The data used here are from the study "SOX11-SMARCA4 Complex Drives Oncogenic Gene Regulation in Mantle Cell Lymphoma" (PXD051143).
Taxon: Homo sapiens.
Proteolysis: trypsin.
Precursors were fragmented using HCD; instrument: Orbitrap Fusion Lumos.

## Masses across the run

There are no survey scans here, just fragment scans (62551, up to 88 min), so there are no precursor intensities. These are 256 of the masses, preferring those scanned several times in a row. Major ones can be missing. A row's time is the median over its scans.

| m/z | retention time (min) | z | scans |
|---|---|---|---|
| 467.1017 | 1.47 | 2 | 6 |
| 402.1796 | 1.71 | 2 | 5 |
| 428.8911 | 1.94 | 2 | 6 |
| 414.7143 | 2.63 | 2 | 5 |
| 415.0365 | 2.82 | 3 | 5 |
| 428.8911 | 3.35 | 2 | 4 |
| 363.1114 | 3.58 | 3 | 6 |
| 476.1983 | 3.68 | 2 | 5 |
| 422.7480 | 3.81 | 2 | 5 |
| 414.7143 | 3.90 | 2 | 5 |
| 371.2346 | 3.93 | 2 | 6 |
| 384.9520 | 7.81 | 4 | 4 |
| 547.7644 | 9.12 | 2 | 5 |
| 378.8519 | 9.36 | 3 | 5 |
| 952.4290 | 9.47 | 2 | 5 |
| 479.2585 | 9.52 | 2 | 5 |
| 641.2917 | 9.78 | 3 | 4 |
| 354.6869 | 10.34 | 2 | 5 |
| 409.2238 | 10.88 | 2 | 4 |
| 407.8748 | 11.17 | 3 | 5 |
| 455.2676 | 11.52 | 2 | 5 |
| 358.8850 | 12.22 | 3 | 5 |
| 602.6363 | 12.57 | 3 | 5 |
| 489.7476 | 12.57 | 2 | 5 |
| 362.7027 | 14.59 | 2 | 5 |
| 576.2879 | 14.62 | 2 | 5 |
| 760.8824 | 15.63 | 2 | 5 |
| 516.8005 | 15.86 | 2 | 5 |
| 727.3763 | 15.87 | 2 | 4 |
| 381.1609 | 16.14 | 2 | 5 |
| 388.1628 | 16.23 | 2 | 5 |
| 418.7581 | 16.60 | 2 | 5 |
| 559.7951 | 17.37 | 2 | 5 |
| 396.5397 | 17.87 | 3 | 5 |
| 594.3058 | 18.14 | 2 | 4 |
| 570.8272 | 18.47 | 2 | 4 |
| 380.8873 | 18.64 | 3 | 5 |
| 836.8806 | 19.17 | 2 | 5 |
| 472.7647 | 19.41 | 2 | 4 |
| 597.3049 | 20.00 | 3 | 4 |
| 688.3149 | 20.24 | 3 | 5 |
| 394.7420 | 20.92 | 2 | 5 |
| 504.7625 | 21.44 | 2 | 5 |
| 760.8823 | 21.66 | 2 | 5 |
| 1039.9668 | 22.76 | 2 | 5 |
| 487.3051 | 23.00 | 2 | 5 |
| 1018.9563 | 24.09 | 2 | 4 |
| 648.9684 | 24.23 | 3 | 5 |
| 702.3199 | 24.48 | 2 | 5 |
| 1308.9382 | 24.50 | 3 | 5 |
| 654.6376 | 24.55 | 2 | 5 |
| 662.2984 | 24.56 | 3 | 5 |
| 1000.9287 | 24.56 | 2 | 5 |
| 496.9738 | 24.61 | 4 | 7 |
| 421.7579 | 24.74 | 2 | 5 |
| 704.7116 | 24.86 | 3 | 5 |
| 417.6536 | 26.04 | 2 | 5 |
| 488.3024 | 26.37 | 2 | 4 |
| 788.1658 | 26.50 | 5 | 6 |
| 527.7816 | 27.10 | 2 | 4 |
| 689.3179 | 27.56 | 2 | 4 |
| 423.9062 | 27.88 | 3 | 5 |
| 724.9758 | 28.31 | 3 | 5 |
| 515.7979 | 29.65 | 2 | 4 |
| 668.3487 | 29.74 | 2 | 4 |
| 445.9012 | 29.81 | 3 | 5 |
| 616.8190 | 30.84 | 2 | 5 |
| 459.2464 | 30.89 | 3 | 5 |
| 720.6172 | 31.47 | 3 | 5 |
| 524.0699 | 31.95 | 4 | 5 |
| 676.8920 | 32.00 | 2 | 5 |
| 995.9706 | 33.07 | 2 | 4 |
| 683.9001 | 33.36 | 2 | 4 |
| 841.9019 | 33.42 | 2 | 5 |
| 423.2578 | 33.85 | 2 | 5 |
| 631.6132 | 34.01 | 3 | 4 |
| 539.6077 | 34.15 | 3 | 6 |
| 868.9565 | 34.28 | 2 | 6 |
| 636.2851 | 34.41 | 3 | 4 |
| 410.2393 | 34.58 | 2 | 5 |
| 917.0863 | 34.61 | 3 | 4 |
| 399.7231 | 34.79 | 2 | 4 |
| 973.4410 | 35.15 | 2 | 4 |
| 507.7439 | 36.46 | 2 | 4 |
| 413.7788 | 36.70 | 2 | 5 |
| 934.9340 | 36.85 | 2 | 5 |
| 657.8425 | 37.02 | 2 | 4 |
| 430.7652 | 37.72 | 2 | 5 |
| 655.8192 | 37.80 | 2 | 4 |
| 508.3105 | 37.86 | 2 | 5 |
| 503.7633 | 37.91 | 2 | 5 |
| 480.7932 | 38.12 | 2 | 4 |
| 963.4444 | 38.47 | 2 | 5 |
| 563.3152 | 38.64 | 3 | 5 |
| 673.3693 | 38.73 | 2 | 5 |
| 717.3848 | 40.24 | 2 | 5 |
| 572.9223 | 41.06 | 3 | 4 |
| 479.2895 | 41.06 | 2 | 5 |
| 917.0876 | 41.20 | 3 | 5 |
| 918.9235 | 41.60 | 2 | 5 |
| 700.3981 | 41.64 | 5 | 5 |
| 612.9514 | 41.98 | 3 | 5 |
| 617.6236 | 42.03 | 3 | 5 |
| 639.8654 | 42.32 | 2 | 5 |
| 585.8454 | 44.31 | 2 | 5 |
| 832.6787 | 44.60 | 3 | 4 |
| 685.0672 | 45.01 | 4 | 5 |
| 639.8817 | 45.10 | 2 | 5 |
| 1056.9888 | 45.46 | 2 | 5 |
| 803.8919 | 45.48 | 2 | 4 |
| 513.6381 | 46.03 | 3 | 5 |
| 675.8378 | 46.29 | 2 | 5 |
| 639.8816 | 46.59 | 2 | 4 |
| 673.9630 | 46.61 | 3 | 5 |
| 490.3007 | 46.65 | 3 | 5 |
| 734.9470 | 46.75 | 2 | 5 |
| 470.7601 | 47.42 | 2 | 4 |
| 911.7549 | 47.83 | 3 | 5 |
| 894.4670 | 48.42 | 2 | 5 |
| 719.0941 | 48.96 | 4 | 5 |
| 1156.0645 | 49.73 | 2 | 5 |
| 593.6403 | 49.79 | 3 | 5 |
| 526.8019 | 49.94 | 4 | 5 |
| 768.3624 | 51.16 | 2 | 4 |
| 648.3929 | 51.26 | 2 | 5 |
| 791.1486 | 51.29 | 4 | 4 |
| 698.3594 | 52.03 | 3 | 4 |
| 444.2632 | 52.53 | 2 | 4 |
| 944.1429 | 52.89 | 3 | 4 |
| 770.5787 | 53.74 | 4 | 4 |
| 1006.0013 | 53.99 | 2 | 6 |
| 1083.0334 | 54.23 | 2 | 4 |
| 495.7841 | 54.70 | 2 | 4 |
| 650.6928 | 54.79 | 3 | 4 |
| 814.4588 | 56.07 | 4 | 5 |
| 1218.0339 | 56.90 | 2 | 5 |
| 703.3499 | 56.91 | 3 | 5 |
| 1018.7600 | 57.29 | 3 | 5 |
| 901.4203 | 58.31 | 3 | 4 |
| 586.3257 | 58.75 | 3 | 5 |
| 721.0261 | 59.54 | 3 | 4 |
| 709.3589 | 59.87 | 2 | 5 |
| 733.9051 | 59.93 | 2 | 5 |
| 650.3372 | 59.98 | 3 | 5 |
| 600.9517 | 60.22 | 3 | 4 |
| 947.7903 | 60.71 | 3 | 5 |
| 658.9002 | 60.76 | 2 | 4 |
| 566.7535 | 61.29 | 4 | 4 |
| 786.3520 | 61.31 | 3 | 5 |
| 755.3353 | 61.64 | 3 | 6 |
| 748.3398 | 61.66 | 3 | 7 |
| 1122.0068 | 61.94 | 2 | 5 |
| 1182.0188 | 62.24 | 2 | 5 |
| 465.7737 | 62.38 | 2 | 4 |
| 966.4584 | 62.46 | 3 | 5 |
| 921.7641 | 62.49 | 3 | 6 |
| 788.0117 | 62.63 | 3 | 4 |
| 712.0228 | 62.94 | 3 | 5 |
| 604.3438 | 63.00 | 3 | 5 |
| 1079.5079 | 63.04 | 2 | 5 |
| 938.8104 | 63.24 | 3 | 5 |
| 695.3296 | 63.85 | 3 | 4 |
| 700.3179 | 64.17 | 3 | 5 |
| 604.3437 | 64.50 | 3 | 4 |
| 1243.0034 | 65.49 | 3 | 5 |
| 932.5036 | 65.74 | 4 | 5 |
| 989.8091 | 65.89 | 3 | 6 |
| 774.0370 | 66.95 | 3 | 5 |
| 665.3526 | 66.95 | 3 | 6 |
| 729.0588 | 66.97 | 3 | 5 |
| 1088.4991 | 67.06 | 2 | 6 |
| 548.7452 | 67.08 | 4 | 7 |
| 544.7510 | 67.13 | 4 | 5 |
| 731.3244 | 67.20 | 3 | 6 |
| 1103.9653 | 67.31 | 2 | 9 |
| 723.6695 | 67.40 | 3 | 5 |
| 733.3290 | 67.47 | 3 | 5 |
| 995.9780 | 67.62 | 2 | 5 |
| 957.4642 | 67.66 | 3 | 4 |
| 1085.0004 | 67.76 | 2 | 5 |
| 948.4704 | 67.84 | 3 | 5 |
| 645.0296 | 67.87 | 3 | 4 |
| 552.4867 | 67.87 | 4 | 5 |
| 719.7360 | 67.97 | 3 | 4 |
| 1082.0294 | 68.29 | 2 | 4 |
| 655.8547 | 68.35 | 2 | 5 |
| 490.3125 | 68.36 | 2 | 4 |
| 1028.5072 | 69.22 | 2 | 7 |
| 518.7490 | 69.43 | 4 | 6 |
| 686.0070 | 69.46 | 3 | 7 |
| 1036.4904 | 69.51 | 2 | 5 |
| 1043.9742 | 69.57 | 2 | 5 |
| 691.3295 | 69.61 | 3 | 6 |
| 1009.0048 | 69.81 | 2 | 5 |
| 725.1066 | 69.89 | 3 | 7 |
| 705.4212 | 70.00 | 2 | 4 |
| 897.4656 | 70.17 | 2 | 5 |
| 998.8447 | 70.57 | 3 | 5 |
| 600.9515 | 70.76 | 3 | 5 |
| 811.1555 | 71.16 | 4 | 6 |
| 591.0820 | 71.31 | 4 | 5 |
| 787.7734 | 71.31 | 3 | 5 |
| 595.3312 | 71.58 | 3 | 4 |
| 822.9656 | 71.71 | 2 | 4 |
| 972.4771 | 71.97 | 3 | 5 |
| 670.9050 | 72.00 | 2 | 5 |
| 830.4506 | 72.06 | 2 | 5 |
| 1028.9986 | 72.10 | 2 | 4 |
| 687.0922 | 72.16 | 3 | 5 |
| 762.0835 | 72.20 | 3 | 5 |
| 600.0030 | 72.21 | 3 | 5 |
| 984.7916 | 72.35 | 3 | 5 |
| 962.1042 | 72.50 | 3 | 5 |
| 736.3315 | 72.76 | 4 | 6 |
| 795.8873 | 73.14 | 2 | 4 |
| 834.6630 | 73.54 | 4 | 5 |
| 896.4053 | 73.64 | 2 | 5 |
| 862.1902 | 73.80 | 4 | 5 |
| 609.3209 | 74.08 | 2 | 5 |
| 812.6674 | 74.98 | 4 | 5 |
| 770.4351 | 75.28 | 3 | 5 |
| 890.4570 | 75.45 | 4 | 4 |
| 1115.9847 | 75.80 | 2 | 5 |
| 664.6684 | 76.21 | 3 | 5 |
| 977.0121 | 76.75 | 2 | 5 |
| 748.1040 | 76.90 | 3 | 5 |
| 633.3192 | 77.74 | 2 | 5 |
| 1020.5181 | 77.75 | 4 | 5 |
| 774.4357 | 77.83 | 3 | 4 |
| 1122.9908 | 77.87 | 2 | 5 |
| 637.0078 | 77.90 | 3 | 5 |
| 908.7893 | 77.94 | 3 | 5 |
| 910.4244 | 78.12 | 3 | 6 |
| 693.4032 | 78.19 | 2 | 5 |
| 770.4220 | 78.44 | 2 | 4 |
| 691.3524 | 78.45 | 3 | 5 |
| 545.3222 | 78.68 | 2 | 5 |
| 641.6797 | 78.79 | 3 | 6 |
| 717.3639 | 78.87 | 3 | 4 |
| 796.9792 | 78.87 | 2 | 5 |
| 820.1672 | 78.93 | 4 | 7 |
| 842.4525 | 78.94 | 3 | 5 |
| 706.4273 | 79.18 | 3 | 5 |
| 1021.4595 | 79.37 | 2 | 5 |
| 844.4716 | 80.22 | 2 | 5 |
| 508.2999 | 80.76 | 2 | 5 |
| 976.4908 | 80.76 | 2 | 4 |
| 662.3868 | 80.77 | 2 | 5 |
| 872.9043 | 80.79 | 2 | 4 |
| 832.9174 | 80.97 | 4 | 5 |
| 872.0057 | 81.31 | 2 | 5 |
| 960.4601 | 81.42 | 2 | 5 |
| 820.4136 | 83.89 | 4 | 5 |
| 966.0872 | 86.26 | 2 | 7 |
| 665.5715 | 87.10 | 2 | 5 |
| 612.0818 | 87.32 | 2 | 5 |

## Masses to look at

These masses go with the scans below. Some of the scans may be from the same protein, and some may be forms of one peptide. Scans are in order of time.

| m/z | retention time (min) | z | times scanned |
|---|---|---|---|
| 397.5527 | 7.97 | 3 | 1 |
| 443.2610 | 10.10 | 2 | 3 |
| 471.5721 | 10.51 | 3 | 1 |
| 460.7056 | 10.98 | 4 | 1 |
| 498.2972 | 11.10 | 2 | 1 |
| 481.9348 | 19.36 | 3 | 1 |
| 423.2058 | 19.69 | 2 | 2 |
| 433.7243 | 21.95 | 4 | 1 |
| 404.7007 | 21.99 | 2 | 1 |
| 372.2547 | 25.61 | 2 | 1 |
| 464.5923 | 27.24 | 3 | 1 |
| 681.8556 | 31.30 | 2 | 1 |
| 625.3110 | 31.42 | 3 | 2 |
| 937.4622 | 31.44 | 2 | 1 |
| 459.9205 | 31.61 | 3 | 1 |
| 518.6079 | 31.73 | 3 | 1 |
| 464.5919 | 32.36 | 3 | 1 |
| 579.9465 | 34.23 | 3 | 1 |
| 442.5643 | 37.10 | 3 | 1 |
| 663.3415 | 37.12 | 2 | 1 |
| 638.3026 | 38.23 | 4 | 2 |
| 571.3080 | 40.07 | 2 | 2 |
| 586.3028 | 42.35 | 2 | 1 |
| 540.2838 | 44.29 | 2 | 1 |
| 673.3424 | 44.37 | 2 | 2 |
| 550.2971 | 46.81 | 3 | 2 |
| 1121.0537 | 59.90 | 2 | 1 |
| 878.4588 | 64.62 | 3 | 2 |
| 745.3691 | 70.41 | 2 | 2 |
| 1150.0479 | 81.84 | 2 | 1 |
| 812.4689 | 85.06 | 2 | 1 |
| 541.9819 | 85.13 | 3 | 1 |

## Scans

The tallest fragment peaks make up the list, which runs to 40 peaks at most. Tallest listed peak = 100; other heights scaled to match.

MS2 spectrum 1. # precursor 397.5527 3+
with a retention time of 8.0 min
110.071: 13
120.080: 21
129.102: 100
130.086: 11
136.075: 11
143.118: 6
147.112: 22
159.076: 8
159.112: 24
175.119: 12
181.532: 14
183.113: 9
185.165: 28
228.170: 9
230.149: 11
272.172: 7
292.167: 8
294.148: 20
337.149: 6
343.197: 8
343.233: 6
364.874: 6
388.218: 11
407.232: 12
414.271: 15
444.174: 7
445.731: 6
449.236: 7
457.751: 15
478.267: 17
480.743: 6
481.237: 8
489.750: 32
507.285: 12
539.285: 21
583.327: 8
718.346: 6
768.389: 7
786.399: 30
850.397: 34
Candidate sequences:
  LVKDQEALM(ox)K, high, 99%
Protein: Myb-binding protein 1A (MYBBP1A, Q9BQG0)
Peak annotations: 129.10 -> y1-H2O | 130.09 -> y1-NH3 | 147.11 -> y1 | 185.17 -> a2 | 230.15 -> y2-CH4SO | 294.15 -> y2 | 343.20 -> internal VKD | 343.23 -> y3-CH4SO | 407.23 -> y3 | 414.27 -> y4-CH4SO | 444.17 -> internal DQEA | 457.75 -> y8-CH4SO 2+ | 478.27 -> y4 | 480.74 -> y8-H2O 2+ | 481.24 -> y8-NH3 2+ | 489.75 -> y8 2+ | 507.29 -> y9-CH4SO 2+ | 539.29 -> y9 2+ | 718.35 -> y6-NH3 | 786.40 -> y7-CH4SO | 850.40 -> y7

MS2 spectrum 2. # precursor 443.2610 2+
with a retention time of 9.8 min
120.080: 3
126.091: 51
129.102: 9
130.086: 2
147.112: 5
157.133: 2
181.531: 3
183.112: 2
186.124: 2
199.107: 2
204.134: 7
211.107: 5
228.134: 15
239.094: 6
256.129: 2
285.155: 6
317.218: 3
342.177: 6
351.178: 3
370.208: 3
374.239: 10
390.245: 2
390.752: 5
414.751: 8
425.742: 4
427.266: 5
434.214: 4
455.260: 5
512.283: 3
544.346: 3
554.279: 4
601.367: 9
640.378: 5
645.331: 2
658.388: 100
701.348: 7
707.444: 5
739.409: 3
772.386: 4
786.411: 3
Candidate sequences:
  IGGGGVQLGK, high, 99%
Protein: Desmocollin-2 (DSC2, Q02487)
Peak annotations: 129.10 -> y1-H2O | 130.09 -> y1-NH3 | 147.11 -> y1 | 186.12 -> y2-H2O | 204.13 -> y2 | 228.13 -> b3 | 285.16 -> b4 | 317.22 -> y3 | 342.18 -> b5 | 427.27 -> y4-H2O | 544.35 -> y5 | 601.37 -> y6 | 658.39 -> y7 | 739.41 -> b9

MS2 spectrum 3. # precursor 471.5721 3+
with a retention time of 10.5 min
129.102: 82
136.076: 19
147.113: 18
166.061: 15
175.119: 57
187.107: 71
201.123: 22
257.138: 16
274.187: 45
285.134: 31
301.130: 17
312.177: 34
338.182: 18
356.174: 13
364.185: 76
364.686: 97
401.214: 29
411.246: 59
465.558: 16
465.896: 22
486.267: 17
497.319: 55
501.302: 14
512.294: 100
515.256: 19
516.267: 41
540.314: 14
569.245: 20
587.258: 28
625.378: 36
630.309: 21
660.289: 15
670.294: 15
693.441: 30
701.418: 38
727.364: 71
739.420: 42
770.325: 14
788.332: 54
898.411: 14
Candidate sequences:
  HFTNSSNLTVHR, high, 99%
Protein: Zinc finger protein 296 (ZNF296, Q8WUU4)
Peak annotations: 175.12 -> y1 | 257.14 -> a2 | 285.13 -> b2 | 312.18 -> y2 | 338.18 -> internal TVH | 411.25 -> y3 | 465.90 -> parent-NH3 3+ | 512.29 -> y4 | 569.25 -> b5-H2O | 587.26 -> b5 | 625.38 -> y5 | 739.42 -> y6 | 770.33 -> b7-H2O | 788.33 -> b7

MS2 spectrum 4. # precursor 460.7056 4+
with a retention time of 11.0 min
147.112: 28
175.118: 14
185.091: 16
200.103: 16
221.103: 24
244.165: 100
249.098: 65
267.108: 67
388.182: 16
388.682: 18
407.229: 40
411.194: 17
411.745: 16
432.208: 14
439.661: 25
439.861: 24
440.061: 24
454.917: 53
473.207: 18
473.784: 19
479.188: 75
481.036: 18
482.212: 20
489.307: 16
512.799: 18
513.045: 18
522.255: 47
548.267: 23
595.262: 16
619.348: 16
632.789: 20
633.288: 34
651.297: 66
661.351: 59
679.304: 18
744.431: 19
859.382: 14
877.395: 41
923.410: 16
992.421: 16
Candidate sequences:
  EHPDPGSKDPEEDYPK, high, 99%
Protein: Set1/Ash2 histone methyltransferase complex subunit ASH2 (ASH2L, Q9UBL3)
Peak annotations: 147.11 -> y1 | 244.17 -> y2 | 249.10 -> b2-H2O | 267.11 -> b2 | 388.18 -> internal GSKD | 407.23 -> y3 | 473.21 -> b9-H2O 2+ | 479.19 -> b4 | 482.21 -> b9 2+ | 522.26 -> y4 | 595.26 -> b11 2+ | 632.79 -> y11 2+ | 633.29 -> y5-H2O | 651.30 -> y5 | 859.38 -> y7-H2O | 877.40 -> y7 | 992.42 -> y8

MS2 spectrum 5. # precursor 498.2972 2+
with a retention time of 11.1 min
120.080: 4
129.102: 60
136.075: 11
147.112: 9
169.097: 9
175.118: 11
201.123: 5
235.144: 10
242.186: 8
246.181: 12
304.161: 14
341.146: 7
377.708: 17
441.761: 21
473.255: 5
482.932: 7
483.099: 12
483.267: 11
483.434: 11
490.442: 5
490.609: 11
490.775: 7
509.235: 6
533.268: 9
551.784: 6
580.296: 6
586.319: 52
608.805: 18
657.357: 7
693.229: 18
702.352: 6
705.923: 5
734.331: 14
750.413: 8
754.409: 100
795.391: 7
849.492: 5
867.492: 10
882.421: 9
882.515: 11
Candidate sequences:
  KLPAPGADVK, high, 99%
Protein: Histone-lysine N-methyltransferase EHMT1 (EHMT1, Q9H9B1)
Peak annotations: 129.10 -> y1-H2O | 147.11 -> y1 | 169.10 -> internal PA | 242.19 -> b2 | 246.18 -> y2 | 341.15 -> internal PGAD | 377.71 -> y8 2+ | 509.24 -> internal PAPGAD | 586.32 -> y6 | 657.36 -> y7 | 750.41 -> b8 | 754.41 -> y8 | 867.49 -> y9

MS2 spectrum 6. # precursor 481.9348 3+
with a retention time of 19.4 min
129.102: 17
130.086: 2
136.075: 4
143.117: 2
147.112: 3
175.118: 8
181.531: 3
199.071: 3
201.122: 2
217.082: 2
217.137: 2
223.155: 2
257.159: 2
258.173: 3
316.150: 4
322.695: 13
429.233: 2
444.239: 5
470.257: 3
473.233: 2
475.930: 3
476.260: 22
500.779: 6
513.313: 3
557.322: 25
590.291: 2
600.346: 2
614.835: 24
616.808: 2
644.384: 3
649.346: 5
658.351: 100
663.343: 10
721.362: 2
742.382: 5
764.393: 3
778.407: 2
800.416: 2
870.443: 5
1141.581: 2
Candidate sequences:
  KSDLIQDEALRR, high, 99%
Protein: E3 SUMO-protein ligase NSE2 (NSMCE2, Q96MF7)
Peak annotations: 175.12 -> y1 | 258.17 -> y4 2+ | 316.15 -> internal SDL | 322.70 -> y5 2+ | 429.23 -> internal SDLI | 470.26 -> internal DLIQ | 475.93 -> parent-H2O 3+ | 476.26 -> parent-NH3 3+ | 500.78 -> y8 2+ | 614.84 -> y10 2+ | 644.38 -> y5 | 649.35 -> y11-H2O 2+ | 658.35 -> y11 2+ | 742.38 -> y6-NH3 | 800.42 -> b7 | 870.44 -> y7-NH3

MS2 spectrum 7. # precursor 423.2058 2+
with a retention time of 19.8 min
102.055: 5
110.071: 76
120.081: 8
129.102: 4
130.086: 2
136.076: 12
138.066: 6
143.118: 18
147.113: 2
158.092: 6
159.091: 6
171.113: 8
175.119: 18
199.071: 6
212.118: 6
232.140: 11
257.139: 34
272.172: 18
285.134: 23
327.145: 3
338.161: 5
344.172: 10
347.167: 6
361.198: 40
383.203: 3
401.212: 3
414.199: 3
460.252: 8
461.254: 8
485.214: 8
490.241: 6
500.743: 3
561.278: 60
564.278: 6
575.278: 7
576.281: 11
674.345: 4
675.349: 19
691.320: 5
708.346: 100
Candidate sequences:
  HFASMPR, high, 98%
Protein: NF-kappa-B-repressing factor (NKRF, O15226)
Peak annotations: 110.07 -> H immonium | 120.08 -> F immonium | 158.09 -> y1-NH3 | 175.12 -> y1 | 257.14 -> a2 | 272.17 -> y2 | 285.13 -> b2 | 327.15 -> b6-H2O 2+ | 338.16 -> b3-H2O | 414.20 -> parent-H2O 2+ | 490.24 -> y4 | 561.28 -> y5 | 691.32 -> y6-NH3 | 708.35 -> y6

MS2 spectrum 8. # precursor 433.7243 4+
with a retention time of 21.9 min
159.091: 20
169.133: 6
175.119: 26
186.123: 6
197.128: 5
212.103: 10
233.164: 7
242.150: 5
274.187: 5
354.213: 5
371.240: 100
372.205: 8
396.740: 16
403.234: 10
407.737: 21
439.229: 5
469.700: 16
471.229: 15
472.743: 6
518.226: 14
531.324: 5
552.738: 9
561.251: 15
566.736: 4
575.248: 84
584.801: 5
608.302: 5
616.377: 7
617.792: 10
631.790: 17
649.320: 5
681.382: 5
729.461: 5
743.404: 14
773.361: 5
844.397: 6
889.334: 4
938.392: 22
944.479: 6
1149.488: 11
Candidate sequences:
  FINHHC(cam)EPNLVPVR, high, 99%
Protein: Histone-lysine N-methyltransferase EHMT1 (EHMT1, Q9H9B1)
Peak annotations: 169.13 -> internal VP-CO | 175.12 -> y1 | 186.12 -> y3 2+ | 197.13 -> internal VP | 212.10 -> internal PN | 233.16 -> a2 | 274.19 -> y2 | 354.21 -> y3-NH3 | 371.24 -> y3 | 469.70 -> b7 2+ | 518.23 -> b8 2+ | 566.74 -> b9-NH3 2+ | 575.25 -> b9 2+ | 631.79 -> b10 2+ | 649.32 -> b5 | 938.39 -> b7 | 1149.49 -> b9

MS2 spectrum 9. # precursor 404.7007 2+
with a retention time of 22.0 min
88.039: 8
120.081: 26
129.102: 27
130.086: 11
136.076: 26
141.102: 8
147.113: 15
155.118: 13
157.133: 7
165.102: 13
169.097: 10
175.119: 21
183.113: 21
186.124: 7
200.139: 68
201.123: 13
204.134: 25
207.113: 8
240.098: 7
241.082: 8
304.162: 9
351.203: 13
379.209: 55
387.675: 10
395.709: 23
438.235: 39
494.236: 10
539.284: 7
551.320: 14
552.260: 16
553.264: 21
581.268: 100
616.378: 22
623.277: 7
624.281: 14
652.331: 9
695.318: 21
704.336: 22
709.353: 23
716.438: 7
Candidate sequences:
  NISDFGR, fairly high, 95%
Protein: Histone-lysine N-methyltransferase EHMT1 (EHMT1, Q9H9B1)
Peak annotations: 88.04 -> D immonium | 120.08 -> F immonium | 175.12 -> y1 | 200.14 -> a2 | 379.21 -> y3 | 494.24 -> y4 | 581.27 -> y5

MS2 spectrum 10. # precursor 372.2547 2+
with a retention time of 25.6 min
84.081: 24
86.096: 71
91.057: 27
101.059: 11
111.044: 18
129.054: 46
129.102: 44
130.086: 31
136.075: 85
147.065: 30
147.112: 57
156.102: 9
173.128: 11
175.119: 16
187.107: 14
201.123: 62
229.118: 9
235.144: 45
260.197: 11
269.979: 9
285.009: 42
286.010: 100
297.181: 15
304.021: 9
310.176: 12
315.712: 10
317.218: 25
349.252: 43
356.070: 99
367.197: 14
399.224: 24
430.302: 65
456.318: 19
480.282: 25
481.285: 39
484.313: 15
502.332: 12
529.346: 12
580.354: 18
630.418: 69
Candidate sequences:
  LLSLGLK, low, 45%
  ILSIGLK, low, 45%
The sequence fits with Ile and with Leu.
Protein: Liprin-alpha-1 (PPFIA1, Q13136) (or a close relative)
Peak annotations, taking the likeliest candidate: 84.08 -> K-NH3 immonium | 86.10 -> L/I immonium | 129.10 -> y1-H2O | 130.09 -> y1-NH3 | 147.11 -> y1 | 260.20 -> y2 | 315.71 -> y6 2+ | 317.22 -> y3 | 430.30 -> y4 | 456.32 -> a5 | 484.31 -> b5 | 630.42 -> y6

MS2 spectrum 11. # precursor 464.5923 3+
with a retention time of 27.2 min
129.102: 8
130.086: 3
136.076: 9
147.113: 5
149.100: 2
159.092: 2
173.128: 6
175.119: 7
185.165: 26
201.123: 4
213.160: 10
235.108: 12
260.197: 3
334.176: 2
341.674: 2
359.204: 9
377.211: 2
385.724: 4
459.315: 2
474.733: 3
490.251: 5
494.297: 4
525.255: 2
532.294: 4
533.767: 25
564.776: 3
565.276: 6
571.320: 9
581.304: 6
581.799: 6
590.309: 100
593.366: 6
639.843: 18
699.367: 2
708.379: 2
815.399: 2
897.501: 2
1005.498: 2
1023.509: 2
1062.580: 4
Candidate sequences:
  LVLSFDEEKRR, high, 99%
Protein: Nucleolar protein 12 (NOL12, Q9UGY1)
Peak annotations: 173.13 -> internal LS-CO | 175.12 -> y1 | 185.17 -> a2 | 201.12 -> internal LS | 213.16 -> b2 | 235.11 -> internal SF | 359.20 -> y5 2+ | 459.32 -> y3 | 490.25 -> y7 2+ | 525.26 -> y8-NH3 2+ | 533.77 -> y8 2+ | 581.30 -> y9-H2O 2+ | 581.80 -> y9-NH3 2+ | 590.31 -> y9 2+ | 639.84 -> y10 2+ | 815.40 -> y6-NH3

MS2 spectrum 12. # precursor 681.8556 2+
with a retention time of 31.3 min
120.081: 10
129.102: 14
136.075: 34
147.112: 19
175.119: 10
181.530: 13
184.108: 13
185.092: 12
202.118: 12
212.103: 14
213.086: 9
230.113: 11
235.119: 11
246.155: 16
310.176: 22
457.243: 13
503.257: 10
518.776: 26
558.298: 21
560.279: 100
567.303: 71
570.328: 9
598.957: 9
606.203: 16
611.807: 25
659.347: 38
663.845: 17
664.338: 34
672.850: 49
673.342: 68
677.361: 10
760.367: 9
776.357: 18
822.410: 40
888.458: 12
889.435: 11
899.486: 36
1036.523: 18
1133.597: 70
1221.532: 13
Candidate sequences:
  QTPHSEIIFYK, high, 99%
Protein: Set1/Ash2 histone methyltransferase complex subunit ASH2 (ASH2L, Q9UBL3)
Peak annotations: 120.08 -> F immonium | 129.10 -> y1-H2O | 136.08 -> Y immonium | 147.11 -> y1 | 202.12 -> a2 | 212.10 -> b2-H2O | 213.09 -> b2-NH3 | 230.11 -> b2 | 235.12 -> internal PH | 310.18 -> y2 | 457.24 -> y3 | 518.78 -> y8 2+ | 558.30 -> y9-H2O 2+ | 567.30 -> y9 2+ | 570.33 -> y4 | 672.85 -> parent-H2O 2+ | 673.34 -> parent-NH3 2+ | 677.36 -> internal PHSEII | 776.36 -> b7-NH3 | 888.46 -> b8-H2O | 889.44 -> b8-NH3 | 899.49 -> y7 | 1133.60 -> y9

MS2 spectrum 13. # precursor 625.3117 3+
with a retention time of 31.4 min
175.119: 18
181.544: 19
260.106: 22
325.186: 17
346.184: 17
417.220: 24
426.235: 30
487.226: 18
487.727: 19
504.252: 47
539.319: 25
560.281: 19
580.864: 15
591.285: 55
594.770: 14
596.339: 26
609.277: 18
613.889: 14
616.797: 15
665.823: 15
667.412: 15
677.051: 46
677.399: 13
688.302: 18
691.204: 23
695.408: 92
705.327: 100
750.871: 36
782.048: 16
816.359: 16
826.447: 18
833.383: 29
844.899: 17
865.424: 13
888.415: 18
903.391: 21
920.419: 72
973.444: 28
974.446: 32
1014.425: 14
Candidate sequences:
  TPQVIGVMQSQNSSAGNR, high, 99%
Protein: Cleavage and polyadenylation specificity factor subunit 4 (CPSF4, O95639)
Peak annotations: 175.12 -> y1 | 260.11 -> internal MQ | 325.19 -> internal PQV | 346.18 -> y3 | 417.22 -> y4 | 426.24 -> b4 | 487.23 -> y5-NH3 | 504.25 -> y5 | 539.32 -> b5 | 591.29 -> y6 | 596.34 -> b6 | 667.41 -> a7 | 677.40 -> b7-H2O | 688.30 -> y7-NH3 | 695.41 -> b7 | 705.33 -> y7 | 816.36 -> y8-NH3 | 826.45 -> b8 | 833.38 -> y8 | 903.39 -> y9-NH3 | 920.42 -> y9

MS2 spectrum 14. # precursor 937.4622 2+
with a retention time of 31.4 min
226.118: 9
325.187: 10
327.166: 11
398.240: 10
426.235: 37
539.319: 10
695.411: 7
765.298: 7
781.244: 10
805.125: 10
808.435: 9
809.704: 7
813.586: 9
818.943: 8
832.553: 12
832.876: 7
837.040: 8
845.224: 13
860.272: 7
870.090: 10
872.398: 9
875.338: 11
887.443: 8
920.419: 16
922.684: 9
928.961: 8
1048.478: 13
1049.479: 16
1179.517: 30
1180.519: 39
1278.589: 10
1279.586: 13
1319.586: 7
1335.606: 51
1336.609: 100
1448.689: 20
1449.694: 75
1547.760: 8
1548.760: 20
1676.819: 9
The same neutral mass as scan 13, in a different charge state and at about the same time. Recurring here: scan 13's b4, b5, b7 and y9.
Candidate sequences:
  TPQVIGVMQSQNSSAGNR, fairly high, 90%
Protein: Cleavage and polyadenylation specificity factor subunit 4 (CPSF4, O95639)
Peak annotations: 325.19 -> internal PQV | 327.17 -> b3 | 398.24 -> a4 | 426.24 -> b4 | 539.32 -> b5 | 695.41 -> b7 | 808.44 -> b8-H2O | 920.42 -> y9 | 1048.48 -> y10 | 1049.48 -> y10 M+1 | 1179.52 -> y11 | 1180.52 -> y11 M+1 | 1278.59 -> y12 | 1279.59 -> y12 M+1 | 1335.61 -> y13 | 1448.69 -> y14 | 1547.76 -> y15

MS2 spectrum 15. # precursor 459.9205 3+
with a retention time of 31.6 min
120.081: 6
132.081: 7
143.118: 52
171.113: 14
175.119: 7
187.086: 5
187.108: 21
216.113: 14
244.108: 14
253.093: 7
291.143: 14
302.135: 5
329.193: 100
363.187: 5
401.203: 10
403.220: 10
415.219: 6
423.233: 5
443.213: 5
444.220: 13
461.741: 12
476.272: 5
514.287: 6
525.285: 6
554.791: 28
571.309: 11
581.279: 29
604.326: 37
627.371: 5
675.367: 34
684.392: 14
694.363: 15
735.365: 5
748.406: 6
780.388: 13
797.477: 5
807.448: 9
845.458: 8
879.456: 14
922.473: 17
Candidate sequences:
  GIVK(cm)DIIHDPGR, medium, 75%
Protein: Large ribosomal subunit protein uL2 (RPL8, P62917), if the peptide is right
Peak annotations: 143.12 -> a2 | 171.11 -> b2 | 175.12 -> y1 | 253.09 -> internal HD | 291.14 -> y5 2+ | 302.14 -> internal K(cm)D | 329.19 -> y3 | 401.20 -> internal VK(cm)D | 403.22 -> y10 3+ | 415.22 -> internal K(cm)DI | 444.22 -> y4 | 461.74 -> y8 2+ | 514.29 -> internal IVK(cm)D | 525.29 -> b9 2+ | 554.79 -> y9 2+ | 571.31 -> b5 | 581.28 -> y5 | 604.33 -> y10 2+ | 684.39 -> b6 | 694.36 -> y6 | 797.48 -> b7 | 807.45 -> y7 | 922.47 -> y8

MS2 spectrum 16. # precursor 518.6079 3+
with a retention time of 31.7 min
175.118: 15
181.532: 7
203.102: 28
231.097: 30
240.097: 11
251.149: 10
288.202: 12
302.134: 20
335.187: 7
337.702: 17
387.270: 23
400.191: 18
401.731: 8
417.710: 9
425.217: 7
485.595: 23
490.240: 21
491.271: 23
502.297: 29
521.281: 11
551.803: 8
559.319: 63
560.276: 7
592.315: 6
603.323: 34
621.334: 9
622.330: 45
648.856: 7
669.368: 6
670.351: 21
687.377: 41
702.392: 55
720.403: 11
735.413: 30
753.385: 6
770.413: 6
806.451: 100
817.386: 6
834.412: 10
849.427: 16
Candidate sequences:
  EQLHLVM(ox)QGDVIR, high, 99%
Protein: Myb-binding protein 1A (MYBBP1A, Q9BQG0)
Peak annotations: 175.12 -> y1 | 240.10 -> b2-H2O | 251.15 -> internal LH | 288.20 -> y2 | 335.19 -> y6-H2O 2+ | 387.27 -> y3 | 417.71 -> y7 2+ | 425.22 -> b7-H2O 2+ | 490.24 -> b4-H2O | 502.30 -> y4 | 559.32 -> y5 | 592.32 -> y10 2+ | 603.32 -> b5-H2O | 621.33 -> b5 | 648.86 -> y11 2+ | 669.37 -> y6-H2O | 670.35 -> y6-NH3 | 687.38 -> y6 | 702.39 -> b6-H2O | 720.40 -> b6 | 770.41 -> y7-CH4SO | 817.39 -> y7-NH3 | 834.41 -> y7 | 849.43 -> b7-H2O
Probably mixed in: TEALTQAFR (2+), giving 231.10 -> b2 | 302.13 -> b3 | 521.28 -> y4 | 622.33 -> y5 | 735.41 -> y6 | 806.45 -> y7

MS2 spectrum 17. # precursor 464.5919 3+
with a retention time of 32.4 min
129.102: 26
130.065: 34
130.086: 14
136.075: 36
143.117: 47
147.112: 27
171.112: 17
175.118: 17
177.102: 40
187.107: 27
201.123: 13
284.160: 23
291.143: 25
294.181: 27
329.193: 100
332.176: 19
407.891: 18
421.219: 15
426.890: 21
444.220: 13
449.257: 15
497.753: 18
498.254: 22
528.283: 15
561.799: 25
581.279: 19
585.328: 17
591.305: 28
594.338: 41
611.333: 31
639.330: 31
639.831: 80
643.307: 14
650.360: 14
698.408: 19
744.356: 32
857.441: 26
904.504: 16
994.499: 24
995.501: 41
Candidate sequences: no confident match

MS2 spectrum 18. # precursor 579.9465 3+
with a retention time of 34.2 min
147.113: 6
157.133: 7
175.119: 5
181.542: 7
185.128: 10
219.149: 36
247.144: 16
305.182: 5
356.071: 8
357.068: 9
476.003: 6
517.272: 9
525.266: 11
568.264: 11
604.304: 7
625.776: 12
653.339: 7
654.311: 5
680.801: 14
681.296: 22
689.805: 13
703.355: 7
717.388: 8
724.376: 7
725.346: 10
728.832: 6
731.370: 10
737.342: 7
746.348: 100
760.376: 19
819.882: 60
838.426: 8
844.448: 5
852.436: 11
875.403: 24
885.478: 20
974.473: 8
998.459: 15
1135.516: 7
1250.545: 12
Candidate sequences:
  VFLQDHC(cam)LAEGYGTK, high, 99%
Protein: NF-kappa-B-repressing factor (NKRF, O15226)
Peak annotations: 147.11 -> y1 | 157.13 -> internal LA-CO | 185.13 -> internal LA | 219.15 -> a2 | 247.14 -> b2 | 305.18 -> y3 | 525.27 -> y5 | 568.26 -> y10 2+ | 625.78 -> y11 2+ | 654.31 -> y6 | 680.80 -> y12-H2O 2+ | 681.30 -> y12-NH3 2+ | 689.81 -> y12 2+ | 725.35 -> y7 | 737.34 -> y13-H2O 2+ | 746.35 -> y13 2+ | 819.88 -> y14 2+ | 838.43 -> y8 | 998.46 -> y9 | 1135.52 -> y10 | 1250.55 -> y11

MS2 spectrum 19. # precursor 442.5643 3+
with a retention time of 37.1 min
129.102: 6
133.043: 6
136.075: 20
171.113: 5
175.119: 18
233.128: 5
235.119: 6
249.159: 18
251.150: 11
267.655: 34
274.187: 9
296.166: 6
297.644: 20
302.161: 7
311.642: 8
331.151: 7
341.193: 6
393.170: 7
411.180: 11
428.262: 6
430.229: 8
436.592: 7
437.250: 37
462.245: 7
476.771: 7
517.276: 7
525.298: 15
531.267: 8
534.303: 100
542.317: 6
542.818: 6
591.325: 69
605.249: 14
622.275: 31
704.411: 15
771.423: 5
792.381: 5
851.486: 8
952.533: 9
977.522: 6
Candidate sequences:
  NPHLC(cam)LGPYVR, high, 99%
Protein: TAF6-like RNA polymerase II p300/CBP-associated factor-associated factor 65 kDa subunit 6L (TAF6L, Q9Y6J9)
Peak annotations: 133.04 -> C(cam) immonium | 136.08 -> Y immonium | 171.11 -> internal LG | 175.12 -> y1 | 235.12 -> internal PH | 251.15 -> internal HL | 267.66 -> y4 2+ | 274.19 -> y2 | 296.17 -> y5 2+ | 311.64 -> b5 2+ | 331.15 -> b3-H2O | 411.18 -> internal HLC(cam) | 437.25 -> y3 | 462.25 -> b4 | 517.28 -> y4-NH3 | 534.30 -> y4 | 591.33 -> y5 | 605.25 -> b5-NH3 | 622.28 -> b5 | 704.41 -> y6 | 792.38 -> b7 | 977.52 -> y8

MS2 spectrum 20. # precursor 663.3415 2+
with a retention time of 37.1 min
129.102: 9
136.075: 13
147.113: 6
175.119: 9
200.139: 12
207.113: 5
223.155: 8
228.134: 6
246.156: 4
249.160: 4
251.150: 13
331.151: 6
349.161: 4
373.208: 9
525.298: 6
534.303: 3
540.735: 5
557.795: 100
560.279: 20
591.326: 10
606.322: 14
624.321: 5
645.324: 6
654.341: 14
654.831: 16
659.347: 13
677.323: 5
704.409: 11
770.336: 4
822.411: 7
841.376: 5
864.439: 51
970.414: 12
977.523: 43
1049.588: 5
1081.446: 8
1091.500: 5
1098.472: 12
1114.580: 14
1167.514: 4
Same neutral mass as scan 19, in a different charge state and at about the same time. The peaks in common include that scan's y1, y4, y5, y6 and y8.
Candidate sequences:
  NPHLC(cam)LGPYVR, high, 99%
Protein: TAF6-like RNA polymerase II p300/CBP-associated factor-associated factor 65 kDa subunit 6L (TAF6L, Q9Y6J9)
Peak annotations: 136.08 -> Y immonium | 175.12 -> y1 | 223.16 -> internal HL-CO | 251.15 -> internal HL | 331.15 -> b3-H2O | 349.16 -> b3 | 534.30 -> y4 | 557.80 -> y9 2+ | 591.33 -> y5 | 606.32 -> y10 2+ | 654.34 -> parent-H2O 2+ | 654.83 -> parent-NH3 2+ | 704.41 -> y6 | 864.44 -> y7 | 977.52 -> y8 | 1114.58 -> y9

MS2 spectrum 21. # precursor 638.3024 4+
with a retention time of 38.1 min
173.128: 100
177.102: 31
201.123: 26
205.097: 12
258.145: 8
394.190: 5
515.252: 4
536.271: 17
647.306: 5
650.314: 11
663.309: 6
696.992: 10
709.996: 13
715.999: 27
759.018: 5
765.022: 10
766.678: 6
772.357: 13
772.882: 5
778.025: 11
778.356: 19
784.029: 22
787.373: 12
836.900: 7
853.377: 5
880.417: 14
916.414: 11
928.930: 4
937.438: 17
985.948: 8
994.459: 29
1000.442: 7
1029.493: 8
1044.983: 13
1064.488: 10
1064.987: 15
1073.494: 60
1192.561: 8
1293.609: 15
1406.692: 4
Candidate sequences:
  TVGFGTNNSEHITYLEHNPYEK, high, 99%
Protein: Cell division cycle 5-like protein (CDC5L, Q99459)
Peak annotations: 173.13 -> a2 | 177.10 -> internal GF-CO | 201.12 -> b2 | 205.10 -> internal GF | 258.15 -> b3 | 394.19 -> y6 2+ | 515.25 -> y8 2+ | 536.27 -> y4 | 647.31 -> y10 2+ | 650.31 -> y5 | 663.31 -> y16 3+ | 696.99 -> y17 3+ | 716.00 -> y18 3+ | 759.02 -> b20 3+ | 765.02 -> y19 3+ | 784.03 -> y20 3+ | 787.37 -> y6 | 836.90 -> y13 2+ | 880.42 -> y14 2+ | 916.41 -> y7 | 928.93 -> y15-NH3 2+ | 937.44 -> y15 2+ | 985.95 -> y16-NH3 2+ | 994.46 -> y16 2+ | 1029.49 -> y8 | 1044.98 -> y17 2+ | 1064.49 -> y18-H2O 2+ | 1064.99 -> y18-NH3 2+ | 1073.49 -> y18 2+ | 1192.56 -> y9 | 1293.61 -> y10 | 1406.69 -> y11

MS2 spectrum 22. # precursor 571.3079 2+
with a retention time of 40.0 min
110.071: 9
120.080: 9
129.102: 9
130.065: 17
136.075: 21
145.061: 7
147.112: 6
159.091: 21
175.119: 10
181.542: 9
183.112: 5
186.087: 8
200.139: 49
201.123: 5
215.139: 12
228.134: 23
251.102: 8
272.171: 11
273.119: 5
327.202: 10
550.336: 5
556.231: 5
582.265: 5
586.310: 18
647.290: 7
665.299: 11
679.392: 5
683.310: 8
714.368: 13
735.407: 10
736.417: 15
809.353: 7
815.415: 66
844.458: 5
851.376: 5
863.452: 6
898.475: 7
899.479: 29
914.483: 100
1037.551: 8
Candidate sequences:
  NIVTQWQPR, high, 99%
Protein: Tuftelin-interacting protein 11 (TFIP11, Q9UBB9)
Peak annotations: 159.09 -> W immonium | 175.12 -> y1 | 183.11 -> internal VT-H2O | 200.14 -> a2 | 201.12 -> internal VT | 228.13 -> b2 | 272.17 -> y2 | 327.20 -> b3 | 586.31 -> y4 | 714.37 -> y5 | 815.42 -> y6 | 914.48 -> y7

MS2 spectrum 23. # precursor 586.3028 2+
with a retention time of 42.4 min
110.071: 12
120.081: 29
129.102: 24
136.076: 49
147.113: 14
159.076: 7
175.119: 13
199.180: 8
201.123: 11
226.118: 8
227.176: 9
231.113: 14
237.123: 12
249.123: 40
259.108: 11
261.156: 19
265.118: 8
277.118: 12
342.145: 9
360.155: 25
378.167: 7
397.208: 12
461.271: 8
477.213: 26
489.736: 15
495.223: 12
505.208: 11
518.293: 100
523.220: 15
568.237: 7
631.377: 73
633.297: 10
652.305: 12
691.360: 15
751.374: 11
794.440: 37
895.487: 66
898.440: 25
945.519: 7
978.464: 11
Candidate sequences:
  EFTYIGSLNK, high, 99%
Protein: PR domain zinc finger protein 2 (PRDM2, Q13029)
Peak annotations: 120.08 -> F immonium | 129.10 -> y1-H2O | 136.08 -> Y immonium | 147.11 -> y1 | 201.12 -> internal SL | 237.12 -> internal TY-CO | 249.12 -> a2 | 259.11 -> b2-H2O | 261.16 -> y2 | 265.12 -> internal TY | 277.12 -> b2 | 360.16 -> b3-H2O | 378.17 -> b3 | 461.27 -> y4 | 518.29 -> y5 | 523.22 -> b4-H2O | 631.38 -> y6 | 794.44 -> y7 | 895.49 -> y8

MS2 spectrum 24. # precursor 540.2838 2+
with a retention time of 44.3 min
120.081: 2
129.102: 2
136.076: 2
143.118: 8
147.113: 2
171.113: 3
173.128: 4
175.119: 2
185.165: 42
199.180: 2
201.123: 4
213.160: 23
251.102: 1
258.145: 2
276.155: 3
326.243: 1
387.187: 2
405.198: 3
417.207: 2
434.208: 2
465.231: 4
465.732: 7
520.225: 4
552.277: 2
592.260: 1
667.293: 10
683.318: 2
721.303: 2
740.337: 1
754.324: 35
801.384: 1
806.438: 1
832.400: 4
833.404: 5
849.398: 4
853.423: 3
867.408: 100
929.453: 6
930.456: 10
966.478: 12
Compared with scan 11, the neutral mass is about 312.20 Da lighter. Recurring here: scan 11's b2. Shifted by that mass, divided by the ion's charge: that scan's y3 to 147.11 (y1 here), y9 2+ to 434.21 (y7 2+ here).
Candidate sequences:
  LVLSFDEEK, high, 99%
Protein: Nucleolar protein 12 (NOL12, Q9UGY1)
Peak annotations: 120.08 -> F immonium | 129.10 -> y1-H2O | 147.11 -> y1 | 173.13 -> internal LS-CO | 185.17 -> a2 | 201.12 -> internal LS | 213.16 -> b2 | 258.15 -> y2-H2O | 276.16 -> y2 | 326.24 -> b3 | 387.19 -> y3-H2O | 405.20 -> y3 | 434.21 -> y7 2+ | 520.23 -> y4 | 667.29 -> y5 | 754.32 -> y6 | 849.40 -> y7-H2O | 867.41 -> y7 | 966.48 -> y8

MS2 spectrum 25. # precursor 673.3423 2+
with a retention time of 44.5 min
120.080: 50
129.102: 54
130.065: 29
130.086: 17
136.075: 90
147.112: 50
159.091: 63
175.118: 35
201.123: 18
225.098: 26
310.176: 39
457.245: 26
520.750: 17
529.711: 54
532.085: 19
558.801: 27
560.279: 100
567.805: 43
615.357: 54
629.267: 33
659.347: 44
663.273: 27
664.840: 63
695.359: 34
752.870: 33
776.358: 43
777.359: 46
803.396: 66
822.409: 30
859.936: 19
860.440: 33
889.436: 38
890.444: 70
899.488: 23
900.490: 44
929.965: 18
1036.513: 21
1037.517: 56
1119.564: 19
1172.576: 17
Relative to scan 12, the neutral mass is about 17.03 Da lighter. Shared peaks include that scan's y1, y2, y3 and y7.
Candidate sequences:
  (pyro)-QTPHSEIIFYK, high, 99%
Protein: Set1/Ash2 histone methyltransferase complex subunit ASH2 (ASH2L, Q9UBL3)
Peak annotations: 120.08 -> F immonium | 129.10 -> y1-H2O | 130.09 -> y1-NH3 | 136.08 -> Y immonium | 147.11 -> y1 | 310.18 -> y2 | 457.25 -> y3 | 663.27 -> b6 | 776.36 -> b7 | 889.44 -> b8 | 899.49 -> y7 | 1036.51 -> b9

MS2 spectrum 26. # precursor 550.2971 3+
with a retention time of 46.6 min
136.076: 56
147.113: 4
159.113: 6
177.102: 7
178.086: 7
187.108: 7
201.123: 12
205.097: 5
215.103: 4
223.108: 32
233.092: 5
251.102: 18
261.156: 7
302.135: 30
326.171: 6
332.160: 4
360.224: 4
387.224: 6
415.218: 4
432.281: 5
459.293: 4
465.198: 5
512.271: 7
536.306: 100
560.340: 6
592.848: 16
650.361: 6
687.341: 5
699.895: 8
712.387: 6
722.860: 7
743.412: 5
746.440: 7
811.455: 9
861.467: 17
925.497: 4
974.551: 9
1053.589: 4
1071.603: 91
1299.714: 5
Candidate sequences:
  YSVDIPLDK(cm)TVVNK, medium, 75%
Protein: Large ribosomal subunit protein eL27 (RPL27, P61353), if the peptide is right
Peak annotations: 136.08 -> Y immonium | 147.11 -> y1 | 159.11 -> internal SV-CO | 187.11 -> internal SV | 201.12 -> internal TV | 215.10 -> internal VD | 223.11 -> a2 | 233.09 -> b2-H2O | 251.10 -> b2 | 261.16 -> y2 | 302.14 -> internal DK(cm) | 326.17 -> internal DIP | 332.16 -> b3-H2O | 360.22 -> y3 | 387.22 -> internal K(cm)TV | 415.22 -> internal LDK(cm) | 459.29 -> y4 | 465.20 -> b4 | 512.27 -> internal PLDK(cm) | 536.31 -> y9 2+ | 560.34 -> y5 | 592.85 -> y10 2+ | 650.36 -> y11 2+ | 699.90 -> y12 2+ | 712.39 -> internal PLDK(cm)TV | 743.41 -> y13 2+ | 746.44 -> y6 | 861.47 -> y7 | 974.55 -> y8 | 1053.59 -> y9-H2O | 1071.60 -> y9 | 1299.71 -> y11

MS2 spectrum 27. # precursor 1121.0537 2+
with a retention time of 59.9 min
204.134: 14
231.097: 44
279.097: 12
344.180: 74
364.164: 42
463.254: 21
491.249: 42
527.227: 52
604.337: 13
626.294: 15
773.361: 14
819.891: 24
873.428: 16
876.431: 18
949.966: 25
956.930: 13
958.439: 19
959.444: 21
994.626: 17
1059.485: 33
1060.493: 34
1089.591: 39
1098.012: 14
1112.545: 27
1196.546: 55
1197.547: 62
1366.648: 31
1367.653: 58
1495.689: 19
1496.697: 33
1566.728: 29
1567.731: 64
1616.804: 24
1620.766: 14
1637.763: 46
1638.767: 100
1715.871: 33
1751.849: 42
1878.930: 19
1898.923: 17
Candidate sequences:
  TELFIAAEGIHTGQFVYC(cam)GK, high, 99%
Protein: Large ribosomal subunit protein uL2 (RPL8, P62917)
Peak annotations: 204.13 -> y2 | 231.10 -> b2 | 344.18 -> b3 | 364.16 -> y3 | 463.25 -> a4 | 491.25 -> b4 | 527.23 -> y4 | 604.34 -> b5 | 626.29 -> y5 | 773.36 -> y6 | 958.44 -> y8 | 959.44 -> y8 M+1 | 1059.49 -> y9 | 1060.49 -> y9 M+1 | 1112.55 -> parent-NH3 2+ | 1196.55 -> y10 | 1197.55 -> y10 M+1 | 1366.65 -> y12 | 1495.69 -> y13 | 1496.70 -> y13 M+1 | 1566.73 -> y14 | 1637.76 -> y15

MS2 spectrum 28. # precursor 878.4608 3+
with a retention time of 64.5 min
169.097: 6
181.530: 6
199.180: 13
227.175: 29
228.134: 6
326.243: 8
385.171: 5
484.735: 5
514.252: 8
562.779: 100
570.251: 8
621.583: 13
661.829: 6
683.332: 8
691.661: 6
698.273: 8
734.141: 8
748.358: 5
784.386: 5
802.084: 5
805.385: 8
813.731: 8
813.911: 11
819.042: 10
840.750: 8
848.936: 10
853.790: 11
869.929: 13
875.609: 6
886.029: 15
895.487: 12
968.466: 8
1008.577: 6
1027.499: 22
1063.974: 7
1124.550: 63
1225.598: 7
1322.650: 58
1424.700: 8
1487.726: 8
Candidate sequences:
  LIVPNSN(deam)GVITTTPTPPGQYFYPR, medium, 75%
  LIVPN(deam)SNGVITTTPTPPGQYFYPR, very low, 10%
The peaks do not settle the modification site.
Protein: Transcription factor JunB (JUNB, P17275)
Peak annotations, taking the likeliest candidate: 199.18 -> a2 | 227.18 -> b2 | 326.24 -> b3 | 514.25 -> y8 2+ | 562.78 -> y9 2+ | 570.25 -> internal PNSN(deam)GV | 661.83 -> y11 2+ | 895.49 -> b9 | 1008.58 -> b10 | 1027.50 -> y8 | 1124.55 -> y9 | 1225.60 -> y10 | 1322.65 -> y11

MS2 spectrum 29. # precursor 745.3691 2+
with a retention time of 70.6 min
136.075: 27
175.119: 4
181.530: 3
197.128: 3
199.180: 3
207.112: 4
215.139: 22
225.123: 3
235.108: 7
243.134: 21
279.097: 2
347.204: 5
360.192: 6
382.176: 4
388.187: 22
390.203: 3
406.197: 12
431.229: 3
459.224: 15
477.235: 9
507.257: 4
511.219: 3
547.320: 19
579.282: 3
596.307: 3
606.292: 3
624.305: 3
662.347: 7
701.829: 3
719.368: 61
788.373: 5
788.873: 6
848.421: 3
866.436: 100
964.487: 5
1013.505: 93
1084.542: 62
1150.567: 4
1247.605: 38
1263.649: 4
Candidate sequences:
  ELYAFFGDSLATR, high, 99%
Protein: TAF6-like RNA polymerase II p300/CBP-associated factor-associated factor 65 kDa subunit 6L (TAF6L, Q9Y6J9)
Peak annotations: 136.08 -> Y immonium | 175.12 -> y1 | 207.11 -> internal YA-CO | 215.14 -> a2 | 225.12 -> b2-H2O | 235.11 -> internal YA | 243.13 -> b2 | 347.20 -> y3 | 360.19 -> y7 2+ | 382.18 -> internal YAF | 388.19 -> b3-H2O | 406.20 -> b3 | 459.22 -> b4-H2O | 477.24 -> b4 | 507.26 -> y9 2+ | 547.32 -> y5 | 596.31 -> a5 | 606.29 -> b5-H2O | 624.31 -> b5 | 662.35 -> y6 | 719.37 -> y7 | 848.42 -> y8-H2O | 866.44 -> y8 | 1013.51 -> y9 | 1084.54 -> y10 | 1247.61 -> y11

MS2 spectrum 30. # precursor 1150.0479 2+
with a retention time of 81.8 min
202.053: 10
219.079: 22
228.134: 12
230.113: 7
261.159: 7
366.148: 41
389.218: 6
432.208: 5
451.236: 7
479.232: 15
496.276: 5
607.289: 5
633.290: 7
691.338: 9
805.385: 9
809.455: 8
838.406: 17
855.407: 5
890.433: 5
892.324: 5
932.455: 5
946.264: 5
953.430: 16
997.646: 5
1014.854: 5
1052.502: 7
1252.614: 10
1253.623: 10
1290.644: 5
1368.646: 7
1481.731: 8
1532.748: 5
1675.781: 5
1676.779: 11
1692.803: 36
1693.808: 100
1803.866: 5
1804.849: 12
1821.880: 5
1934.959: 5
Candidate sequences:
  AM(ox)FLQPDLDSLVDFSTNNQK, high, 99%
Protein: Myb-binding protein 1A (MYBBP1A, Q9BQG0)
Peak annotations: 219.08 -> b2 | 261.16 -> internal FL | 366.15 -> b3 | 389.22 -> y3 | 451.24 -> a4 | 479.23 -> b4 | 607.29 -> b5 | 691.34 -> y6 | 838.41 -> y7 | 932.46 -> b8 | 953.43 -> y8 | 1052.50 -> y9 | 1252.61 -> y11 | 1253.62 -> y11 M+1 | 1675.78 -> y15-NH3 | 1692.80 -> y15

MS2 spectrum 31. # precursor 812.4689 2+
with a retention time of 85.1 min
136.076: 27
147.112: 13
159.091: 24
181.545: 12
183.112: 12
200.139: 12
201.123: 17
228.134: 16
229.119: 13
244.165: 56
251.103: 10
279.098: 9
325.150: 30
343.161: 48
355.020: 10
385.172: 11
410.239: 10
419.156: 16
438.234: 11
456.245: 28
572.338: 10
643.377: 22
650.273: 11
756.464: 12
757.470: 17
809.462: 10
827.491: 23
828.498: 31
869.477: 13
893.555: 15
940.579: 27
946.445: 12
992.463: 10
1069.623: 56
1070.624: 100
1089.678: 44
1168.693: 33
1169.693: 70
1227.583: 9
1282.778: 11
Candidate sequences:
  EVNLVELALATNIPK, high, 99%
Protein: TAF6-like RNA polymerase II p300/CBP-associated factor-associated factor 65 kDa subunit 6L (TAF6L, Q9Y6J9)
Peak annotations: 147.11 -> y1 | 200.14 -> internal NL-CO | 201.12 -> a2 | 228.13 -> internal NL | 229.12 -> b2 | 244.17 -> y2 | 325.15 -> b3-H2O | 343.16 -> b3 | 438.23 -> b4-H2O | 456.25 -> b4 | 572.34 -> y5 | 643.38 -> y6 | 756.46 -> y7 | 827.49 -> y8 | 940.58 -> y9 | 1069.62 -> y10 | 1168.69 -> y11

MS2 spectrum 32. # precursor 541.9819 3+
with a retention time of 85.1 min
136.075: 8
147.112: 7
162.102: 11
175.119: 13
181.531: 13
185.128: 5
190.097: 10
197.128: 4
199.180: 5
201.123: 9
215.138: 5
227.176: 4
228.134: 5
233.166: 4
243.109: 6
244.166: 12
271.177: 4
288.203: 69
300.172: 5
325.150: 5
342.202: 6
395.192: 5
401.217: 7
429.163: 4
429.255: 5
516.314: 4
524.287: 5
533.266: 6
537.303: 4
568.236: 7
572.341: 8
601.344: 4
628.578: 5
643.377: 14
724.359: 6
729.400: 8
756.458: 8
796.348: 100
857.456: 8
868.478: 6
Same neutral mass as scan 31, at another charge and at about the same time. Recurring here: scan 31's y1, y2, y5, y6 and y7.
Candidate sequences:
  EVNLVELALATNIPK, fairly high, 90%
Protein: TAF6-like RNA polymerase II p300/CBP-associated factor-associated factor 65 kDa subunit 6L (TAF6L, Q9Y6J9)
Peak annotations: 147.11 -> y1 | 201.12 -> a2 | 244.17 -> y2 | 325.15 -> b3-H2O | 537.30 -> b5-H2O | 572.34 -> y5 | 643.38 -> y6 | 756.46 -> y7 | 868.48 -> b8

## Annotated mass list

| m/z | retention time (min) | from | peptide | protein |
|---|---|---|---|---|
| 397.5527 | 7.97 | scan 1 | LVKDQEALM(ox)K | MYBBP1A |
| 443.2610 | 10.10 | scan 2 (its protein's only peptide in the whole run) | IGGGGVQLGK | DSC2 (rests on one peptide) |
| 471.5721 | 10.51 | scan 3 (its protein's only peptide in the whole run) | HFTNSSNLTVHR | ZNF296 (rests on one peptide) |
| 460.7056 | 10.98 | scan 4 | EHPDPGSKDPEEDYPK | ASH2L |
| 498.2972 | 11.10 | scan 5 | KLPAPGADVK | EHMT1 |
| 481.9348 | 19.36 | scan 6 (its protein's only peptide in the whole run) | KSDLIQDEALRR | NSMCE2 (rests on one peptide) |
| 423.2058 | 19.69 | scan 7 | HFASMPR | NKRF |
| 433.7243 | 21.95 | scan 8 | FINHHC(cam)EPNLVPVR | EHMT1 |
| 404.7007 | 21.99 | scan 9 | NISDFGR | EHMT1 |
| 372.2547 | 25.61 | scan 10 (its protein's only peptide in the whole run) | LLSLGLK (I or L uncertain) | PPFIA1 (or a close relative) (rests on one peptide) |
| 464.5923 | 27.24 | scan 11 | LVLSFDEEKRR | NOL12 |
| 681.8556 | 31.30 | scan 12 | QTPHSEIIFYK | ASH2L |
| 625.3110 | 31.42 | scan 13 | TPQVIGVMQSQNSSAGNR | CPSF4 |
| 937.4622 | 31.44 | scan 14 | TPQVIGVMQSQNSSAGNR | CPSF4 |
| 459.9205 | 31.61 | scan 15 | GIVK(cm)DIIHDPGR (uncertain) | RPL8, if the peptide is right |
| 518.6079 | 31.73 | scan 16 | EQLHLVM(ox)QGDVIR | MYBBP1A |
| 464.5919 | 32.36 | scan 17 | no label | - |
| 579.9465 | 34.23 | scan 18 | VFLQDHC(cam)LAEGYGTK | NKRF |
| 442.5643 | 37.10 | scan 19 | NPHLC(cam)LGPYVR | TAF6L |
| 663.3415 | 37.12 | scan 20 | NPHLC(cam)LGPYVR | TAF6L |
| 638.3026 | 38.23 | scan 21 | TVGFGTNNSEHITYLEHNPYEK | CDC5L |
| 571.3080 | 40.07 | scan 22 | NIVTQWQPR | TFIP11 |
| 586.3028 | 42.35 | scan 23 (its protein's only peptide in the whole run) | EFTYIGSLNK | PRDM2 (rests on one peptide) |
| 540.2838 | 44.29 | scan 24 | LVLSFDEEK | NOL12 |
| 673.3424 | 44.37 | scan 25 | (pyro)-QTPHSEIIFYK | ASH2L |
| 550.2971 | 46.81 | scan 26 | YSVDIPLDK(cm)TVVNK (uncertain) | RPL27, if the peptide is right |
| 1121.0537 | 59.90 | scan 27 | TELFIAAEGIHTGQFVYC(cam)GK | RPL8 |
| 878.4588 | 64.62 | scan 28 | LIVPNSN(deam)GVITTTPTPPGQYFYPR (site uncertain) | JUNB |
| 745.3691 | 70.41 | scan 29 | ELYAFFGDSLATR | TAF6L |
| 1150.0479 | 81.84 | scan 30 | AM(ox)FLQPDLDSLVDFSTNNQK | MYBBP1A |
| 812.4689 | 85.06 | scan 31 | EVNLVELALATNIPK | TAF6L |
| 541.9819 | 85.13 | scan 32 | EVNLVELALATNIPK | TAF6L |

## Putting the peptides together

- Scans 1, 16 and 30: 3 peptides of Myb-binding protein 1A (MYBBP1A, Q9BQG0). These scans cover residues 149-158, 319-331 and 412-431 of its 1328 residues.
- Scans 4, 12 and 25: 2 peptides of Set1/Ash2 histone methyltransferase complex subunit ASH2 (ASH2L, Q9UBL3). These scans cover residues 238-253 and 535-545 of its 628 residues.
- Scans 5, 8 and 9: 3 peptides of Histone-lysine N-methyltransferase EHMT1 (EHMT1, Q9H9B1). These scans cover residues 190-199, 240-246 and 1198-1211 of its 1298 residues.
- Scans 7 and 18: 2 peptides of NF-kappa-B-repressing factor (NKRF, O15226). These scans cover residues 88-94 and 380-394 of its 690 residues.
- Scans 11 and 24: 2 peptides of Nucleolar protein 12 (NOL12, Q9UGY1). These scans cover residues 18-28 of its 213 residues.
- Scans 19, 20, 29, 31 and 32: 3 peptides of TAF6-like RNA polymerase II p300/CBP-associated factor-associated factor 65 kDa subunit 6L (TAF6L, Q9Y6J9). These scans cover residues 106-120, 226-236 and 443-455 of its 622 residues.